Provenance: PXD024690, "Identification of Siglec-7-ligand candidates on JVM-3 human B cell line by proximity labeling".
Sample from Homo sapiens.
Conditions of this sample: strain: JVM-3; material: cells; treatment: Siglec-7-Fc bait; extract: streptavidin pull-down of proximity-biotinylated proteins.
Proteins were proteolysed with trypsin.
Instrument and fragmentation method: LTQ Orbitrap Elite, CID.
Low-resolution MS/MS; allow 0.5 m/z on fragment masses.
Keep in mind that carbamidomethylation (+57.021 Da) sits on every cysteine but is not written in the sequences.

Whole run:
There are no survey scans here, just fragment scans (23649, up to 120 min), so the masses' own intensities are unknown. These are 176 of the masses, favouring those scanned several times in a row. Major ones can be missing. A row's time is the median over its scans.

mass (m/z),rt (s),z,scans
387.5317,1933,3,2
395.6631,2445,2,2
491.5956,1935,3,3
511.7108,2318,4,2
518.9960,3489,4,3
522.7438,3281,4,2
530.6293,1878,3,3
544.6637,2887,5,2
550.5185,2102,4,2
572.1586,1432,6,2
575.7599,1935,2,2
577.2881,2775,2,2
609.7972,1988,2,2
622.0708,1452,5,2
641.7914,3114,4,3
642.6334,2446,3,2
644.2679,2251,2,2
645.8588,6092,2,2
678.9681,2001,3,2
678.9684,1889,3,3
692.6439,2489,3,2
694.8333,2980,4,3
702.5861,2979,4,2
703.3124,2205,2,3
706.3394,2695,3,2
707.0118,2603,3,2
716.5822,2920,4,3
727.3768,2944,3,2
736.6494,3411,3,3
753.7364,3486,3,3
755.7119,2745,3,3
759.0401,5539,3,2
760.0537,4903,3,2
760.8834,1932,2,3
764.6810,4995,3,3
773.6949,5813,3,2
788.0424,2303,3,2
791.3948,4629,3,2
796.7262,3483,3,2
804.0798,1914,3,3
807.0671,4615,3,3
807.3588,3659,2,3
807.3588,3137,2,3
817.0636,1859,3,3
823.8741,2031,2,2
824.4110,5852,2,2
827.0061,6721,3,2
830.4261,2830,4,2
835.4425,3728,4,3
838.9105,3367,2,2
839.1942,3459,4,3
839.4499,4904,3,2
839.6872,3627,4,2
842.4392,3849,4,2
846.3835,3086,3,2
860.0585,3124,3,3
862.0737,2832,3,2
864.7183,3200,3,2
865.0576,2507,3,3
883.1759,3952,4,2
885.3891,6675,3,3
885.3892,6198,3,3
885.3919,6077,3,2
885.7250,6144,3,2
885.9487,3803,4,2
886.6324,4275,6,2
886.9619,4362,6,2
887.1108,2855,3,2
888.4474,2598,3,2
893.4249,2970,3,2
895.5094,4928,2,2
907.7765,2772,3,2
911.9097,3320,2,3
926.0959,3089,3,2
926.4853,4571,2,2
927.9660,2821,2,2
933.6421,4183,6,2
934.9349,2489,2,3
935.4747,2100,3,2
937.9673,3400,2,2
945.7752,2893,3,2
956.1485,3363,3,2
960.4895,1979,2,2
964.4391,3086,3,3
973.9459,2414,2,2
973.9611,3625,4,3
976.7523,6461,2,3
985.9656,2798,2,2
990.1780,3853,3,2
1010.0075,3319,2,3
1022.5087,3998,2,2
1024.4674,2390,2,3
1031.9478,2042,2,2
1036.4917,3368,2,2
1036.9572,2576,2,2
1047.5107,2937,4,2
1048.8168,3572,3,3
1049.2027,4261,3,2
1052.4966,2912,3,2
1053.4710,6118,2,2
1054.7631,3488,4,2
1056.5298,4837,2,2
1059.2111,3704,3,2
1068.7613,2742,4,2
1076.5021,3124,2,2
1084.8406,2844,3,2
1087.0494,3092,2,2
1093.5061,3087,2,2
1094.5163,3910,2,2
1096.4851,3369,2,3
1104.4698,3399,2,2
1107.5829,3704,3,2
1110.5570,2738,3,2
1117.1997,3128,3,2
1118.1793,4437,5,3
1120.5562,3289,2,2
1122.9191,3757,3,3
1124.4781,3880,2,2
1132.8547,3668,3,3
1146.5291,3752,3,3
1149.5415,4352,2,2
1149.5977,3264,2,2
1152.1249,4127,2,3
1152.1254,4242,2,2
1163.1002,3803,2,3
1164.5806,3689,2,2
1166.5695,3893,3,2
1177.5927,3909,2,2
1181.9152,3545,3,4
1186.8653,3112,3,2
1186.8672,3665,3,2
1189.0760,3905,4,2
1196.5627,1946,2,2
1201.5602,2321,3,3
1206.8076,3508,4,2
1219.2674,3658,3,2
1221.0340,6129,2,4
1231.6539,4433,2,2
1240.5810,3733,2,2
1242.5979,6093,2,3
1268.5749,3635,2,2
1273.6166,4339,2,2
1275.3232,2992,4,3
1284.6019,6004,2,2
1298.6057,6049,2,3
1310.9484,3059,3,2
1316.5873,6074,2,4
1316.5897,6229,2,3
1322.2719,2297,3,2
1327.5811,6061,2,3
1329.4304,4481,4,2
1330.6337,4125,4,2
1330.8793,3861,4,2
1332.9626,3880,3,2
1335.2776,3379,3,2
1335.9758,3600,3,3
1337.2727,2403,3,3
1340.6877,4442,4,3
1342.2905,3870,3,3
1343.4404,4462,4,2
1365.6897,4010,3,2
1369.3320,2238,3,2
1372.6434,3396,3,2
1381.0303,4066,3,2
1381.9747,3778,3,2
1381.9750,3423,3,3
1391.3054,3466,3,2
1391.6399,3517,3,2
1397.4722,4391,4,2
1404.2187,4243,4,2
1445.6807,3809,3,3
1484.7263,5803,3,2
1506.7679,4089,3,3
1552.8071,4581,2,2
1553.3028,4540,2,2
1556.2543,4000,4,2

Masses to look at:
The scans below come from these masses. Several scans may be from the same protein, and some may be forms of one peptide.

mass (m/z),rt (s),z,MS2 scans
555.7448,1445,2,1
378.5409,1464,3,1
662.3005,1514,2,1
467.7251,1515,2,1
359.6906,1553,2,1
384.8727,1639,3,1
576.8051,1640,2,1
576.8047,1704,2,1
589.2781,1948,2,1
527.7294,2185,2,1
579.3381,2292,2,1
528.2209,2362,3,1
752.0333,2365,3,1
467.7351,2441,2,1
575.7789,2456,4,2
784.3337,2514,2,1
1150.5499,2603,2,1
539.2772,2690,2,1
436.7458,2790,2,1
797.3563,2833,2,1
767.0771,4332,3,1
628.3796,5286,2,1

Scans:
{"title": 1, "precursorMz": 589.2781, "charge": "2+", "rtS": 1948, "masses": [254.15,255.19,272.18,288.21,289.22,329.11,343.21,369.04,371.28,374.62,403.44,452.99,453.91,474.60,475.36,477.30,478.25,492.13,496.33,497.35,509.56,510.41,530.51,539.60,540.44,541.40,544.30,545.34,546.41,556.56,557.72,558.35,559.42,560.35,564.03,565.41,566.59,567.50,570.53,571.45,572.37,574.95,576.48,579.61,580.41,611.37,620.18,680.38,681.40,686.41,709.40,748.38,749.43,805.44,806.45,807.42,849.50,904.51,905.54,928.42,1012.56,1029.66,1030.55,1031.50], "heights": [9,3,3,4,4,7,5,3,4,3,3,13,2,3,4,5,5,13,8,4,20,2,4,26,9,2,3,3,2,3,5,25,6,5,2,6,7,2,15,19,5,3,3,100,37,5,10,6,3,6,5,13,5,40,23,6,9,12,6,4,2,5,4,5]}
What it could be:
1. (+27.99)-GNEYQPSNIK	90%
Annotation: 558.35 [y5]; 686.41 [y6]; 849.50 [y7]; 329.11 [b3]; 492.13 [b4]; 620.18 [b5]; 1031.50 [b9]; 559.42 [y5 isotope]

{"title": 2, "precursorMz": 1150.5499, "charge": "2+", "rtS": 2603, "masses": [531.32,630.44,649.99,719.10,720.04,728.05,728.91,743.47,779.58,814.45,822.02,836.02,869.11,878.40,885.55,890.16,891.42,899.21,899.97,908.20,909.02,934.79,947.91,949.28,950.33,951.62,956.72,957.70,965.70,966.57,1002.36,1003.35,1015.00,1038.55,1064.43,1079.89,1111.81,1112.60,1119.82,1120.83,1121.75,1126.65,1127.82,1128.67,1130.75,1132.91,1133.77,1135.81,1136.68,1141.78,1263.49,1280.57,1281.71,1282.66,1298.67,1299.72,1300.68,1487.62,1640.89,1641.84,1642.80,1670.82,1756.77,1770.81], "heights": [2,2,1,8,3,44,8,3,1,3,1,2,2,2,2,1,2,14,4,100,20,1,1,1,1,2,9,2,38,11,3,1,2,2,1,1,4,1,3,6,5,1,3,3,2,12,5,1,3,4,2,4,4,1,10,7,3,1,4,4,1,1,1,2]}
What it could be:
1. (+27.99)-NIDDGTSDRPYSHALVAGIDR	85%
Annotation: 743.47 [y7]; 814.45 [y8]; 951.62 [y9]; 1038.55 [y10]; 1298.67 [y12]; 728.05 [y13 2+]; 908.20 [y17 2+]; 965.70 [y18 2+]; 1002.36 [b9]; 836.02 [b15 2+]; 1280.57 [y12-H2O]; 1281.71 [y12-NH3]; 719.10 [y13-H2O 2+]; 899.21 [y17-H2O 2+]; 956.72 [y18-H2O 2+]; 1141.78 [parent-H2O 2+]; 1003.35 [b9 isotope]; 1282.66 [y12-NH3 isotope]; 1299.72 [y12 isotope]

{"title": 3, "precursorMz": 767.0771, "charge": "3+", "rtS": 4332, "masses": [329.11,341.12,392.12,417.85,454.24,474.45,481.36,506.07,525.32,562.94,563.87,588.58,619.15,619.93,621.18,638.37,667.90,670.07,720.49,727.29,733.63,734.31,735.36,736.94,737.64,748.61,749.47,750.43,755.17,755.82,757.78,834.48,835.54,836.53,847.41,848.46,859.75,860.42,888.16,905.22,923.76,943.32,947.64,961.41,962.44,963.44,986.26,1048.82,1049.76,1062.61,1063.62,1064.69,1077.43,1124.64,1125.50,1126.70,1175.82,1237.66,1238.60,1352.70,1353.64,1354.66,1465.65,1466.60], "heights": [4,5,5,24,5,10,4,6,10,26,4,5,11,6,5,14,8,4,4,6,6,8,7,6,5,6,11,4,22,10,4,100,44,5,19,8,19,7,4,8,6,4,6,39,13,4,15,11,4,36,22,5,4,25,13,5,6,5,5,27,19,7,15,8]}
What it could be:
1. (+27.99)-YHYELLNYIDLPVLAIHGK	85%
Annotation: 341.12 [y3]; 454.24 [y4]; 525.32 [y5]; 638.37 [y6]; 834.48 [y8]; 417.85 [y8 2+]; 947.64 [y9]; 474.45 [y9 2+]; 1062.61 [y10]; 1175.82 [y11]; 588.58 [y11 2+]; 670.07 [y12 2+]; 986.26 [y17 2+]; 329.11 [b2]; 734.31 [b5]; 847.41 [b6]; 961.41 [b7]; 481.36 [b7 2+]; 1124.64 [b8]; 562.94 [b8 2+]; 1237.66 [b9]; 619.15 [b9 2+]; 1352.70 [b10]; 1465.65 [b11]; 888.16 [b14 2+]; 1048.82 [b17 2+]; 720.49 [y7-NH3]; 943.32 [b7-H2O]; 667.90 [b10-H2O 2+]; 835.54 [y8 isotope]; 848.46 [b6 isotope]; 962.44 [b7 isotope]; 1063.62 [y10 isotope]; 1125.50 [b8 isotope]; 1353.64 [b10 isotope]; 1466.60 [b11 isotope]

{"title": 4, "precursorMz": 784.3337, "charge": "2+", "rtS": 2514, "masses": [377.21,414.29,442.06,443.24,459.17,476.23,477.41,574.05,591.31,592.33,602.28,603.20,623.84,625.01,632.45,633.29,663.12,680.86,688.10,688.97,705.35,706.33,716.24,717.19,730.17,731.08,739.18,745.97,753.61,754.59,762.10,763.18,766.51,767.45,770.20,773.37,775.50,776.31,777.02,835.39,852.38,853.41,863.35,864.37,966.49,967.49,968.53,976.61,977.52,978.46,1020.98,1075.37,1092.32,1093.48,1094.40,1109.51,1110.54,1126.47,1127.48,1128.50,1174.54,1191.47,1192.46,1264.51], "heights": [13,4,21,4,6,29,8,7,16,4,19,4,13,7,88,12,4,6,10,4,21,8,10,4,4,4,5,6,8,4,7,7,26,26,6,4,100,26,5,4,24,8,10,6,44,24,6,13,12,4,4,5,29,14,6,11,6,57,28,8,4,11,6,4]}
What it could be:
1. (+27.99)-FEHCNFNDVTTR	85%
Annotation: 377.21 [y3]; 476.23 [y4]; 591.31 [y5]; 705.35 [y6]; 852.38 [y7]; 966.49 [y8]; 1126.47 [y9]; 632.45 [y10 2+]; 442.06 [b3]; 602.28 [b4]; 716.24 [b5]; 863.35 [b6]; 1092.32 [b8]; 1191.47 [b9]; 459.17 [y4-NH3]; 1109.51 [y9-NH3]; 1075.37 [b8-NH3]; 1174.54 [b9-NH3]; 414.29 [a3]; 1264.51 [a10]; 775.50 [parent-H2O 2+]; 443.24 [b3 isotope]; 477.41 [y4 isotope]; 592.33 [y5 isotope]; 603.20 [b4 isotope]; 706.33 [y6 isotope]; 717.19 [b5 isotope]; 853.41 [y7 isotope]; 864.37 [b6 isotope]; 967.49 [y8 isotope]; 1093.48 [b8 isotope]; 1110.54 [y9-NH3 isotope]; 1127.48 [y9 isotope]; 1192.46 [b9 isotope]

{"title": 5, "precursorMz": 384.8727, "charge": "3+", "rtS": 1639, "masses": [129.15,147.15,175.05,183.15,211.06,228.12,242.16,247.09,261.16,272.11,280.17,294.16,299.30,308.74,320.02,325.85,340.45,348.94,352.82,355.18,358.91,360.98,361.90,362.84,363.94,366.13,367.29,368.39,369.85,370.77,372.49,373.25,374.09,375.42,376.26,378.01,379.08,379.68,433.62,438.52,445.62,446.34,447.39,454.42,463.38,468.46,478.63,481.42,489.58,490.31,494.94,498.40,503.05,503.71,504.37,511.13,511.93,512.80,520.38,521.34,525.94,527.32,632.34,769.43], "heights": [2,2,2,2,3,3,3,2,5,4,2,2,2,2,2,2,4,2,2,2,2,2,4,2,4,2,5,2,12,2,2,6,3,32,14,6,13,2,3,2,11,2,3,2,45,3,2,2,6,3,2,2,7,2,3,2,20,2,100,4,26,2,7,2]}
What it could be:
1. LNK(+27.99)HEENLK	90%
Annotation: 463.38 [y7 2+]; 520.38 [y8 2+]; 228.12 [b2]; 261.16 [b4 2+]; 447.39 [b7 2+]; 503.71 [b8 2+]; 129.15 [y1-H2O]; 211.06 [b2-NH3]; 379.08 [parent-H2O 3+]

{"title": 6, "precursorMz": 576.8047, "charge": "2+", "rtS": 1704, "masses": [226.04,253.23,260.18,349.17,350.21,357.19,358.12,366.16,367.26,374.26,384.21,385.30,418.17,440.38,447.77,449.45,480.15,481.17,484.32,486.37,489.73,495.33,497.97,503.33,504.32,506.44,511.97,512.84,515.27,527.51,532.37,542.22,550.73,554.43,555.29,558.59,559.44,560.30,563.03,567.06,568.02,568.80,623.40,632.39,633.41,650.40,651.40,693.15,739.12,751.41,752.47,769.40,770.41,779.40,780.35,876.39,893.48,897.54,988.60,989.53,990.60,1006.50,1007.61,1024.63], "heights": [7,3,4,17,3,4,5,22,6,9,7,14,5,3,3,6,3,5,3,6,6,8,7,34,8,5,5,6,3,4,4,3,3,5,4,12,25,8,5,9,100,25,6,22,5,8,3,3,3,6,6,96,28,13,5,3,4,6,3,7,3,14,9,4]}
What it could be:
1. (+27.99)-LNKHEENLK	90%
Annotation: 260.18 [y2]; 374.26 [y3]; 503.33 [y4]; 632.39 [y5]; 769.40 [y6]; 385.30 [y6 2+]; 897.54 [y7]; 384.21 [b3]; 650.40 [b5]; 779.40 [b6]; 893.48 [b7]; 1006.50 [b8]; 357.19 [y3-NH3]; 486.37 [y4-NH3]; 366.16 [b3-H2O]; 876.39 [b7-NH3]; 988.60 [b8-H2O]; 989.53 [b8-NH3]; 568.02 [parent-H2O 2+]; 651.40 [b5 isotope]; 770.41 [y6 isotope]; 780.35 [b6 isotope]; 990.60 [b8-NH3 isotope]; 1007.61 [b8 isotope]

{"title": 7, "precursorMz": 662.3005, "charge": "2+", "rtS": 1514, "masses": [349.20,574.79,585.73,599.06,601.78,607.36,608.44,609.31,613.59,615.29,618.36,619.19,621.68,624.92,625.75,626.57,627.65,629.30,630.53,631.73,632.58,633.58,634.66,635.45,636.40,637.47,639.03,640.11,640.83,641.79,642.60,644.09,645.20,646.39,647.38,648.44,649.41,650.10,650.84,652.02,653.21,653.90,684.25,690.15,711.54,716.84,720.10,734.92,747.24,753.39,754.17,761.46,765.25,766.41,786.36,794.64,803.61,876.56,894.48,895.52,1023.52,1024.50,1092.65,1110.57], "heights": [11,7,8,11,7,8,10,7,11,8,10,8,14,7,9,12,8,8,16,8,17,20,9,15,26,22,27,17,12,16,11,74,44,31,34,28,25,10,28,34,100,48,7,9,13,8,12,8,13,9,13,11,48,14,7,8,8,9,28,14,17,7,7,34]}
What it could be:
1. (+27.99)-GKSEEESAETTK	80%
Annotation: 349.20 [y3]; 636.40 [y6]; 765.25 [y7]; 894.48 [y8]; 1023.52 [y9]; 1110.57 [y10]; 618.36 [y6-H2O]; 1092.65 [y10-H2O]; 653.21 [parent-H2O 2+]; 766.41 [y7 isotope]; 895.52 [y8 isotope]; 1024.50 [y9 isotope]

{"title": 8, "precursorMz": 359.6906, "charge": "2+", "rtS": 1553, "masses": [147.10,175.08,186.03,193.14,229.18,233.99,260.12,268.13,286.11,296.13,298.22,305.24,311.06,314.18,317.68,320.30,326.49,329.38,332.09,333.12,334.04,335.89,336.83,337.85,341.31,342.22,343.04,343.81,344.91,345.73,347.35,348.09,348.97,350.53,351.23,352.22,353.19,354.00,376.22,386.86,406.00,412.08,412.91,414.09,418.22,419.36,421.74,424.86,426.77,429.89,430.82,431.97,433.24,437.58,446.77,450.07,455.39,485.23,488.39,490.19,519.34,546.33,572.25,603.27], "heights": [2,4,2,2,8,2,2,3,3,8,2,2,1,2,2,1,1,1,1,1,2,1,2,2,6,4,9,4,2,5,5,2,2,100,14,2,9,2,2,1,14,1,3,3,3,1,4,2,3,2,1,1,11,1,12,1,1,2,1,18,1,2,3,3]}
What it could be:
1. (+27.99)-VTGGAASK	90%
Annotation: 305.24 [y3]; 433.24 [y5]; 490.19 [y6]; 296.13 [y7 2+]; 229.18 [b2]; 286.11 [b3]; 343.04 [b4]; 414.09 [b5]; 485.23 [b6]; 572.25 [b7]; 268.13 [b3-H2O]; 350.53 [parent-H2O 2+]

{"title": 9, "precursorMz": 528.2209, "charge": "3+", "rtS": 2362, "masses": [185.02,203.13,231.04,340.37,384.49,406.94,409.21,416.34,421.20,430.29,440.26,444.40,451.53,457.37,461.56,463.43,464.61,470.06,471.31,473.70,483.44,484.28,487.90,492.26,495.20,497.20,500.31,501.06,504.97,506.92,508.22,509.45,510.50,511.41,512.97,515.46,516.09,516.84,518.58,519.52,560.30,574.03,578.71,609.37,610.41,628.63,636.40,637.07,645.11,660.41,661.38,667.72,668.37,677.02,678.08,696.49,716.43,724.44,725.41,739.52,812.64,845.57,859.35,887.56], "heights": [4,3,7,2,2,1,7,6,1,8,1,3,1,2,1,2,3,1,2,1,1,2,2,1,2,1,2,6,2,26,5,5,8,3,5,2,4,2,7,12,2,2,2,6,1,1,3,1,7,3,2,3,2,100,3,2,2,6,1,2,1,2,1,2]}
What it could be:
1. DDPHACYS(+27.99)TVFDK	65%
2. DDPHACYST(+27.99)VFDK	20%
Annotation, taking the likeliest candidate: 409.21 [y3]; 609.37 [y5]; 724.44 [y6]; 444.40 [y7 2+]; 677.02 [y11 2+]; 231.04 [b2]; 430.29 [b7 2+]; 203.13 [a2]; 610.41 [y5 isotope]; 725.41 [y6 isotope]

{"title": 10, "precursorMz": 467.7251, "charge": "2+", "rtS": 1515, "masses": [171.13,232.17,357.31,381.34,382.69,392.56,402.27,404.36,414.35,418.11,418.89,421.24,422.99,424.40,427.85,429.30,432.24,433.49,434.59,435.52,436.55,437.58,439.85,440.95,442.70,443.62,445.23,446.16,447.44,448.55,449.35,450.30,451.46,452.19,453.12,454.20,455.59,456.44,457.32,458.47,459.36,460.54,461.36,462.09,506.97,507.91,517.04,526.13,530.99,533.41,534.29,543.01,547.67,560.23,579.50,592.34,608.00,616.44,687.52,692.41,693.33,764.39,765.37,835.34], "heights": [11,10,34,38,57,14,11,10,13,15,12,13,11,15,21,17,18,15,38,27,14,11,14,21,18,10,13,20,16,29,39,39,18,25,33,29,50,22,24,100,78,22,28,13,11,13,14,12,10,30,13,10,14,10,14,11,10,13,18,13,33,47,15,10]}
What it could be:
1. VAACEATGR	99%
Annotation: 232.17 [y2]; 404.36 [y4]; 533.41 [y5]; 693.33 [y6]; 764.39 [y7]; 382.69 [y7 2+]; 835.34 [y8]; 171.13 [b2]; 402.27 [b4]; 458.47 [parent-H2O 2+]; 534.29 [y5 isotope]; 765.37 [y7 isotope]

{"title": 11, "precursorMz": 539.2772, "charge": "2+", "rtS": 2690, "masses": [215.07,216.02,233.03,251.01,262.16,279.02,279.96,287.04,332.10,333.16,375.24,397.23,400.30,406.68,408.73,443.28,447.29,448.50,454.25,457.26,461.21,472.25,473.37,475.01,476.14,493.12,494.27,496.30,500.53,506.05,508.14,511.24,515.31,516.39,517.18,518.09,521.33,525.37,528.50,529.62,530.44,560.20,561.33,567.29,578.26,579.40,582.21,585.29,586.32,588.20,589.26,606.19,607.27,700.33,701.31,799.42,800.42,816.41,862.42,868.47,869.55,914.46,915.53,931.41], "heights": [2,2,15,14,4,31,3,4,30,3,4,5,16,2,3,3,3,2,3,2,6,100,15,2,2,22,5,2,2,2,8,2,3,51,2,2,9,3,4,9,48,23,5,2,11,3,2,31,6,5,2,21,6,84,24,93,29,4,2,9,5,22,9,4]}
What it could be:
1. YS(+27.99)VDIPLDK	65%
2. (+27.99)-YSVDIPLDK	20%
Annotation, taking the likeliest candidate: 262.16 [y2]; 375.24 [y3]; 472.25 [y4]; 585.29 [y5]; 700.33 [y6]; 799.42 [y7]; 400.30 [y7 2+]; 914.46 [y8]; 279.02 [b2]; 493.12 [b4]; 606.19 [b5]; 816.41 [b7]; 931.41 [b8]; 454.25 [y4-H2O]; 567.29 [y5-H2O]; 588.20 [b5-H2O]; 251.01 [a2]; 578.26 [a5]; 530.44 [parent-H2O 2+]; 473.37 [y4 isotope]; 494.27 [b4 isotope]; 586.32 [y5 isotope]; 589.26 [b5-H2O isotope]; 607.27 [b5 isotope]; 701.31 [y6 isotope]; 800.42 [y7 isotope]; 915.53 [y8 isotope]

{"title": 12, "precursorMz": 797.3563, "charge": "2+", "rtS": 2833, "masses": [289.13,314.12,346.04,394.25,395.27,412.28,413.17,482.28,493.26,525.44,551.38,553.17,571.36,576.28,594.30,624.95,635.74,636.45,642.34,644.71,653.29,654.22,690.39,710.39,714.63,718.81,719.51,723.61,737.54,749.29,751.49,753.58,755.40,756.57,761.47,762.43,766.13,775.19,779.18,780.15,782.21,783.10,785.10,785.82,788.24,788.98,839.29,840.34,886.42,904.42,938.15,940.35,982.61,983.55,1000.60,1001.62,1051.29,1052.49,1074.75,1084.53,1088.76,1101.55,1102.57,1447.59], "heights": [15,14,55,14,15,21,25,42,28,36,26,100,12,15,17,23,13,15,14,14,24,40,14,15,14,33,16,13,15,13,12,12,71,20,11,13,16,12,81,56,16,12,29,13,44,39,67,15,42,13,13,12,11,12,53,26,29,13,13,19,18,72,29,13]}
What it could be:
1. (+27.99)-EMGFTNMTEIQHK	90%
Annotation: 412.28 [y3]; 525.44 [y4]; 654.22 [y5]; 755.40 [y6]; 886.42 [y7]; 1000.60 [y8]; 1101.55 [y9]; 551.38 [y9 2+]; 624.95 [y10 2+]; 653.29 [y11 2+]; 718.81 [y12 2+]; 289.13 [b2]; 346.04 [b3]; 493.26 [b4]; 594.30 [b5]; 839.29 [b7]; 940.35 [b8]; 1447.59 [b12]; 394.25 [y3-H2O]; 395.27 [y3-NH3]; 983.55 [y8-NH3]; 1084.53 [y9-NH3]; 576.28 [b5-H2O]; 690.39 [b6-H2O]; 1051.29 [b9-H2O]; 788.24 [parent-H2O 2+]; 756.57 [y6 isotope]; 840.34 [b7 isotope]; 1001.62 [y8 isotope]; 1052.49 [b9-H2O isotope]; 1102.57 [y9 isotope]

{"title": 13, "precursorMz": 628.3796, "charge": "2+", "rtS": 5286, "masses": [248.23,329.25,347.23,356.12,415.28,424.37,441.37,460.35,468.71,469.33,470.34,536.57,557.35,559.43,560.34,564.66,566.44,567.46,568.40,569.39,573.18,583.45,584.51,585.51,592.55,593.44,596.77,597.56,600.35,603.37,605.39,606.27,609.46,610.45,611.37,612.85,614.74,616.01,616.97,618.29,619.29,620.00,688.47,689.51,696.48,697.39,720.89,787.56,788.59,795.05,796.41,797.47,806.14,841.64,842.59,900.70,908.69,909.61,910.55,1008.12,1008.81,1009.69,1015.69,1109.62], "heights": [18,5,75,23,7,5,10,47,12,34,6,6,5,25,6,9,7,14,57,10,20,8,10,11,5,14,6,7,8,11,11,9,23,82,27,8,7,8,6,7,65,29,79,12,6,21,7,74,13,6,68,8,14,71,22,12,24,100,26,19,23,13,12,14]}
What it could be:
1. (+27.99)-VLDLVEVLVTK	90%
Annotation: 248.23 [y2]; 347.23 [y3]; 460.35 [y4]; 559.43 [y5]; 688.47 [y6]; 787.56 [y7]; 900.70 [y8]; 1015.69 [y9]; 356.12 [b3]; 469.33 [b4]; 568.40 [b5]; 697.39 [b6]; 796.41 [b7]; 909.61 [b8]; 1109.62 [b10]; 329.25 [y3-H2O]; 441.37 [a4]; 619.29 [parent-H2O 2+]; 470.34 [b4 isotope]; 560.34 [y5 isotope]; 569.39 [b5 isotope]; 689.51 [y6 isotope]; 788.59 [y7 isotope]; 797.47 [b7 isotope]; 910.55 [b8 isotope]

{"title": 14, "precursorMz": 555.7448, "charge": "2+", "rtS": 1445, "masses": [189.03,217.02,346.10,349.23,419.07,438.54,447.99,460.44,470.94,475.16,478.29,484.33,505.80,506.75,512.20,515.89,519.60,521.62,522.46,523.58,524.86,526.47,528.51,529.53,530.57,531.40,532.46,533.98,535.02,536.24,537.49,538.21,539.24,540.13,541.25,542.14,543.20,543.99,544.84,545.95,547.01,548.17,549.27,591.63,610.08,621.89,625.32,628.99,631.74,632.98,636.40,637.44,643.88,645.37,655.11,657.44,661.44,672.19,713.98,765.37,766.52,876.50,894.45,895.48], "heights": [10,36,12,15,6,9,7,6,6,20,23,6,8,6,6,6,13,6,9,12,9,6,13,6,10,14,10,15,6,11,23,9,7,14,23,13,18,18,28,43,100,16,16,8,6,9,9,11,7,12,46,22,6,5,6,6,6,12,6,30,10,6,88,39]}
What it could be:
1. SEEESAETTK	99%
Annotation: 349.23 [y3]; 478.29 [y4]; 549.27 [y5]; 636.40 [y6]; 765.37 [y7]; 894.45 [y8]; 512.20 [y9 2+]; 217.02 [b2]; 346.10 [b3]; 475.16 [b4]; 876.50 [y8-H2O]; 189.03 [a2]; 547.01 [parent-H2O 2+]; 637.44 [y6 isotope]; 766.52 [y7 isotope]; 895.48 [y8 isotope]

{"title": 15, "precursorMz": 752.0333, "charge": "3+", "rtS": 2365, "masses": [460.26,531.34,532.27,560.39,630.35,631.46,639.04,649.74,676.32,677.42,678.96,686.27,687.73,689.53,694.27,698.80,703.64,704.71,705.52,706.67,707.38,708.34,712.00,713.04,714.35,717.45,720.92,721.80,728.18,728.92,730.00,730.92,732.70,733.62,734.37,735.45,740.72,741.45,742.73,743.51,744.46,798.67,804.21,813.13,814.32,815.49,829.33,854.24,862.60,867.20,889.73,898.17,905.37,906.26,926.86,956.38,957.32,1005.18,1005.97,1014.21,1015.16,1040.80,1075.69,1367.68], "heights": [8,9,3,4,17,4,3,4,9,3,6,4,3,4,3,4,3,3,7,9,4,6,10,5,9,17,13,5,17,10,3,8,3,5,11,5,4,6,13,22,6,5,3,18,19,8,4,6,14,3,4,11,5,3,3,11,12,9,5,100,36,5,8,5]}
What it could be:
1. NIDDGT(-18.01)SDRPYSHALVAGIDR	20%
2. NIDDGTSD(-18.01)RPYSHALVAGIDR	15%
3. NID(-18.01)DGTSDRPYSHALVAGIDR	15%
4. NIDD(-18.01)GTSDRPYSHALVAGIDR	15%
Annotation, taking the likeliest candidate: 460.26 [y4]; 531.34 [y5]; 630.35 [y6]; 743.51 [y7]; 728.18 [y13 2+]; 1014.21 [y19 2+]; 676.32 [y19 3+]; 714.35 [y20 3+]; 956.38 [b9]; 720.92 [b13 2+]; 813.13 [b15 2+]; 862.60 [b16 2+]; 898.17 [b17 2+]; 1005.18 [y19-H2O 2+]; 712.00 [b13-H2O 2+]; 532.27 [y5 isotope]; 631.46 [y6 isotope]; 744.46 [y7 isotope]

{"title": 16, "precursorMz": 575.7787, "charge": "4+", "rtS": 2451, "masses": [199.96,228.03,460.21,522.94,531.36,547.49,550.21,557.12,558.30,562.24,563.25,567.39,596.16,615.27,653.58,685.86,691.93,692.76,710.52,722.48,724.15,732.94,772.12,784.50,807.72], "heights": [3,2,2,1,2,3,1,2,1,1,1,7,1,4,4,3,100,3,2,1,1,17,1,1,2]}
What it could be:
1. NIDDGTS(+27.99)DRPYSHALVAGIDR	10%
2. (+27.99)-NIDDGTSDRPYSHALVAGIDR	10%
3. NIDDGTSDRPYS(+27.99)HALVAGIDR	10%
4. NIDDGT(+27.99)SDRPYSHALVAGIDR	5%
Annotation, taking the likeliest candidate: 460.21 [y4]; 615.27 [y17 3+]; 653.58 [y18 3+]; 691.93 [y19 3+]; 228.03 [b2]; 199.96 [a2]

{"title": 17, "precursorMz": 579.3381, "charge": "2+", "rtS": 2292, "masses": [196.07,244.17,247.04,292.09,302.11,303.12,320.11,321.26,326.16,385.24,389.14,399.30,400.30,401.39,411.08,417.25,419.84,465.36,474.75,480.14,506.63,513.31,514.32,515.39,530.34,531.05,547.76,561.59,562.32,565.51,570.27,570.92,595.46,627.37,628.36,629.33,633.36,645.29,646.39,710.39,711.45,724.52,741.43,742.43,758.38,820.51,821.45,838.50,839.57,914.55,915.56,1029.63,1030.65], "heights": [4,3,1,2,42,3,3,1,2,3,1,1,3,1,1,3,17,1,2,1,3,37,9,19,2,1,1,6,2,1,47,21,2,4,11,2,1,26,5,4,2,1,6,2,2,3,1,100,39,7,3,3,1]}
What it could be:
1. (+27.99)-YKPLDLRPK	85%
Annotation: 244.17 [y2]; 400.30 [y3]; 513.31 [y4]; 628.36 [y5]; 838.50 [y7]; 419.84 [y7 2+]; 320.11 [b2]; 417.25 [b3]; 530.34 [b4]; 645.29 [b5]; 758.38 [b6]; 914.55 [b7]; 820.51 [y7-H2O]; 302.11 [b2-H2O]; 627.37 [b5-H2O]; 292.09 [a2]; 570.27 [parent-H2O 2+]; 401.39 [y3 isotope]; 514.32 [y4 isotope]; 629.33 [y5 isotope]; 646.39 [b5 isotope]; 839.57 [y7 isotope]; 915.56 [b7 isotope]

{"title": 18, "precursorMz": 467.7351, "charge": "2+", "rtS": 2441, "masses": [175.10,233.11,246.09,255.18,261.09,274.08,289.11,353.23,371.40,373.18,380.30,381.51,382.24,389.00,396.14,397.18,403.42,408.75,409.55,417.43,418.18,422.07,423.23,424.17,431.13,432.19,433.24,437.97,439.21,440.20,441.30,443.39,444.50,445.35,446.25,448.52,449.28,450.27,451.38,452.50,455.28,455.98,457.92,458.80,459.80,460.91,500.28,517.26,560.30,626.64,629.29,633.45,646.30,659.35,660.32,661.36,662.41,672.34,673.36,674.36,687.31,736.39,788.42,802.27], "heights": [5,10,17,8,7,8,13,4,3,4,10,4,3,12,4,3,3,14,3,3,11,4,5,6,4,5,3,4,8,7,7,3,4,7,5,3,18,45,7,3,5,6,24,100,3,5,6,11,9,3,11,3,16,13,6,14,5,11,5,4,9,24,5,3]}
What it could be:
1. (+27.99)-FLEQQNK	85%
Annotation: 517.26 [y4]; 646.30 [y5]; 380.30 [y6 2+]; 289.11 [b2]; 418.18 [b3]; 788.42 [b6]; 500.28 [y4-NH3]; 629.29 [y5-NH3]; 458.80 [parent-H2O 2+]

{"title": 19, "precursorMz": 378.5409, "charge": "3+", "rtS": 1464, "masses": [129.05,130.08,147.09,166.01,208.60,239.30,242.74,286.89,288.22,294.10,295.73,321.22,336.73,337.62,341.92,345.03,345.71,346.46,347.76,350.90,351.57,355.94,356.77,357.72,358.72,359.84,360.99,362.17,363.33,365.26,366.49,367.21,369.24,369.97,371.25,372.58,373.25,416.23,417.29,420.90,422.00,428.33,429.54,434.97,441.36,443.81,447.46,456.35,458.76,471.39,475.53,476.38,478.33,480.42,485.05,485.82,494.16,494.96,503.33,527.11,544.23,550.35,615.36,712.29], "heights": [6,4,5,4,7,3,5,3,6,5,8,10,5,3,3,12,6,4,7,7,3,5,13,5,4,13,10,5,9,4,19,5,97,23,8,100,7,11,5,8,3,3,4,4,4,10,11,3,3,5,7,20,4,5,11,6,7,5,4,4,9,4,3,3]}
What it could be:
1. (+27.99)-HQKPAGAPATK	85%
Annotation: 147.09 [y1]; 416.23 [y4]; 544.23 [y6]; 615.36 [y7]; 356.77 [y8 2+]; 420.90 [y9 2+]; 485.05 [y10 2+]; 166.01 [b1]; 294.10 [b2]; 295.73 [b5 2+]; 359.84 [b7 2+]; 443.81 [b9 2+]; 372.58 [parent-H2O 3+]

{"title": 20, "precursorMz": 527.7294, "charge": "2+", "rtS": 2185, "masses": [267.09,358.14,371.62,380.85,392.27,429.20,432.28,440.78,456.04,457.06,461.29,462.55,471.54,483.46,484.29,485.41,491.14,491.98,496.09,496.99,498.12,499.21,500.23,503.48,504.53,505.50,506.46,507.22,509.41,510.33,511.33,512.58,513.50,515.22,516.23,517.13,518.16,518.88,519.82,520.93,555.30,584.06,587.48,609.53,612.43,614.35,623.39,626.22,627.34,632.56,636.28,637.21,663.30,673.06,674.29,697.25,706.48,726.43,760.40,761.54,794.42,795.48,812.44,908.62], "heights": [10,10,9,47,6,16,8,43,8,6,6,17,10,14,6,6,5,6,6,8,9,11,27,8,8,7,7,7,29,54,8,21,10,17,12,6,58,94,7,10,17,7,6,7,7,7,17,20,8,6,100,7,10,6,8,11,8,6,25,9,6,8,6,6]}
What it could be:
1. (+27.99)-DVDAAYMNK	85%
Annotation: 392.27 [y3]; 555.30 [y4]; 626.22 [y5]; 697.25 [y6]; 812.44 [y7]; 358.14 [b3]; 429.20 [b4]; 500.23 [b5]; 663.30 [b6]; 518.88 [parent-H2O 2+]; 627.34 [y5 isotope]

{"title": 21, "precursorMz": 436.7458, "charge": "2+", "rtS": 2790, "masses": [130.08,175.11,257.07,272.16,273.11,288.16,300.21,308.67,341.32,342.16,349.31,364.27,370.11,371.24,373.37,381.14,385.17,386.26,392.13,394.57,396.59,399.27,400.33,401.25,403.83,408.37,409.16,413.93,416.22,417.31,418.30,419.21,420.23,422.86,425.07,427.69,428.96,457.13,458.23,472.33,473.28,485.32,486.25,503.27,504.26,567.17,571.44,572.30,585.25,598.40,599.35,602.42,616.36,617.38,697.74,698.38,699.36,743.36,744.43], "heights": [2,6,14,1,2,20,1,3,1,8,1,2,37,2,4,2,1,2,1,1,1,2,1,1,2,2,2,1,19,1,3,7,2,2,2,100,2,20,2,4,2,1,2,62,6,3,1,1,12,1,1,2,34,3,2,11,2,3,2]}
What it could be:
1. (+27.99)-VELSQLR	90%
Annotation: 175.11 [y1]; 288.16 [y2]; 416.22 [y3]; 503.27 [y4]; 616.36 [y5]; 308.67 [y5 2+]; 373.37 [y6 2+]; 257.07 [b2]; 370.11 [b3]; 457.13 [b4]; 585.25 [b5]; 698.38 [b6]; 486.25 [y4-NH3]; 567.17 [b5-H2O]; 342.16 [a3]; 427.69 [parent-H2O 2+]; 371.24 [b3 isotope]; 417.31 [y3 isotope]; 458.23 [b4 isotope]; 504.26 [y4 isotope]; 617.38 [y5 isotope]; 699.36 [b6 isotope]

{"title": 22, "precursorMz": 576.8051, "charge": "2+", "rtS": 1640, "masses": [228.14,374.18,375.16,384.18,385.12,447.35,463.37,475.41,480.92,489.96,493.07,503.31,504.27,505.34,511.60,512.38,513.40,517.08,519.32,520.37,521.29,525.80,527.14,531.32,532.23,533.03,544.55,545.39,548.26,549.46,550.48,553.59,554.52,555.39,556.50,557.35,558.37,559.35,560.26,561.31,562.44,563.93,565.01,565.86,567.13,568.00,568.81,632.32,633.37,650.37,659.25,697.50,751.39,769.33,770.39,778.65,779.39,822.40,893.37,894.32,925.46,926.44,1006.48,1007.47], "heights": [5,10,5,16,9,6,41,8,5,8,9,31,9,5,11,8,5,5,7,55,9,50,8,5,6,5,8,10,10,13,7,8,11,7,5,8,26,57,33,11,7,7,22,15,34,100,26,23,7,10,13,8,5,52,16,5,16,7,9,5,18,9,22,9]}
Same neutral mass as scan 5, in a different charge state and at about the same time. Recurring here: that scan's b2, y7 2+ and y8 2+.
What it could be:
1. LNK(+27.99)HEENLK	90%
Annotation: 374.18 [y3]; 503.31 [y4]; 632.32 [y5]; 769.33 [y6]; 925.46 [y7]; 463.37 [y7 2+]; 520.37 [y8 2+]; 228.14 [b2]; 384.18 [b3]; 521.29 [b4]; 650.37 [b5]; 779.39 [b6]; 893.37 [b7]; 1006.48 [b8]; 568.00 [parent-H2O 2+]; 770.39 [y6 isotope]; 894.32 [b7 isotope]; 926.44 [y7 isotope]; 1007.47 [b8 isotope]

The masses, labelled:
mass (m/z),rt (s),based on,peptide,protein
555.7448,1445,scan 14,SEEESAETTK,DDX18
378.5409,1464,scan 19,(+27.99)-HQKPAGAPATK,SRP72
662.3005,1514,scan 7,(+27.99)-GKSEEESAETTK (uncertain),"DDX18, if the peptide is right"
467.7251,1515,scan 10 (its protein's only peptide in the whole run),VAACEATGR,CR2 (rests on one peptide)
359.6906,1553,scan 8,(+27.99)-VTGGAASK,RPL35
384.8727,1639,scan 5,LNK(+27.99)HEENLK,RPL35
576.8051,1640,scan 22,LNK(+27.99)HEENLK,RPL35
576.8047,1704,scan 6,(+27.99)-LNKHEENLK,RPL35
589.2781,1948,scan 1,(+27.99)-GNEYQPSNIK,MRPL34
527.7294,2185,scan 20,(+27.99)-DVDAAYMNK,"KRT5 (or a close relative), a contaminant"
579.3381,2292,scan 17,(+27.99)-YKPLDLRPK,RPL35
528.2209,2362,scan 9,DDPHACYS(+27.99)TVFDK (site uncertain),"ALB of Bos taurus, a contaminant"
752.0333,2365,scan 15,NIDDGT(-18.01)SDRPYSHALVAGIDR (only a guess),"RPL27, if the peptide is right"
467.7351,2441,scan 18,(+27.99)-FLEQQNK,"KRT5 (or a close relative), a contaminant"
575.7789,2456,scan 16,NIDDGTS(+27.99)DRPYSHALVAGIDR (only a guess),"RPL27, if the peptide is right"
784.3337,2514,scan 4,(+27.99)-FEHCNFNDVTTR,CD59
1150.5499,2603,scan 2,(+27.99)-NIDDGTSDRPYSHALVAGIDR,RPL27
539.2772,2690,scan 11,YS(+27.99)VDIPLDK (site uncertain),RPL27
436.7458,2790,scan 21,(+27.99)-VELSQLR,RPL35 (or a close relative)
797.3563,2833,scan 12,(+27.99)-EMGFTNMTEIQHK,DDX18
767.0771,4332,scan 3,(+27.99)-YHYELLNYIDLPVLAIHGK,DDX18
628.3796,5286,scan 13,(+27.99)-VLDLVEVLVTK,MYBBP1A

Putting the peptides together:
- Scans 2 and 11: 2 peptides of Large ribosomal subunit protein eL27 (RPL27, P61353). These scans cover residues 28-48 and 85-93 of its 136 residues. Scans 15 and 16 may belong here too.
- Scans 3, 12 and 14: 3 peptides of ATP-dependent RNA helicase DDX18 (DDX18, Q9NVP1). These scans cover residues 136-145, 196-208 and 440-458 of its 670 residues. Scan 7 may belong here too.
- Scans 5, 6, 8, 17, 21 and 22: 4 peptides of Large ribosomal subunit protein uL29 (RPL35, P42766). These scans cover residues 26-32, 36-43, 78-86 and 95-103 of its 123 residues. 1 of the peptides could also come from a close relative.
- Scans 18 and 20: 2 peptides of Keratin, type II cytoskeletal 5 (KRT5, P13647), a common contaminant. These scans cover residues 188-194 and 278-286 of its 590 residues. Each could also come from a close relative.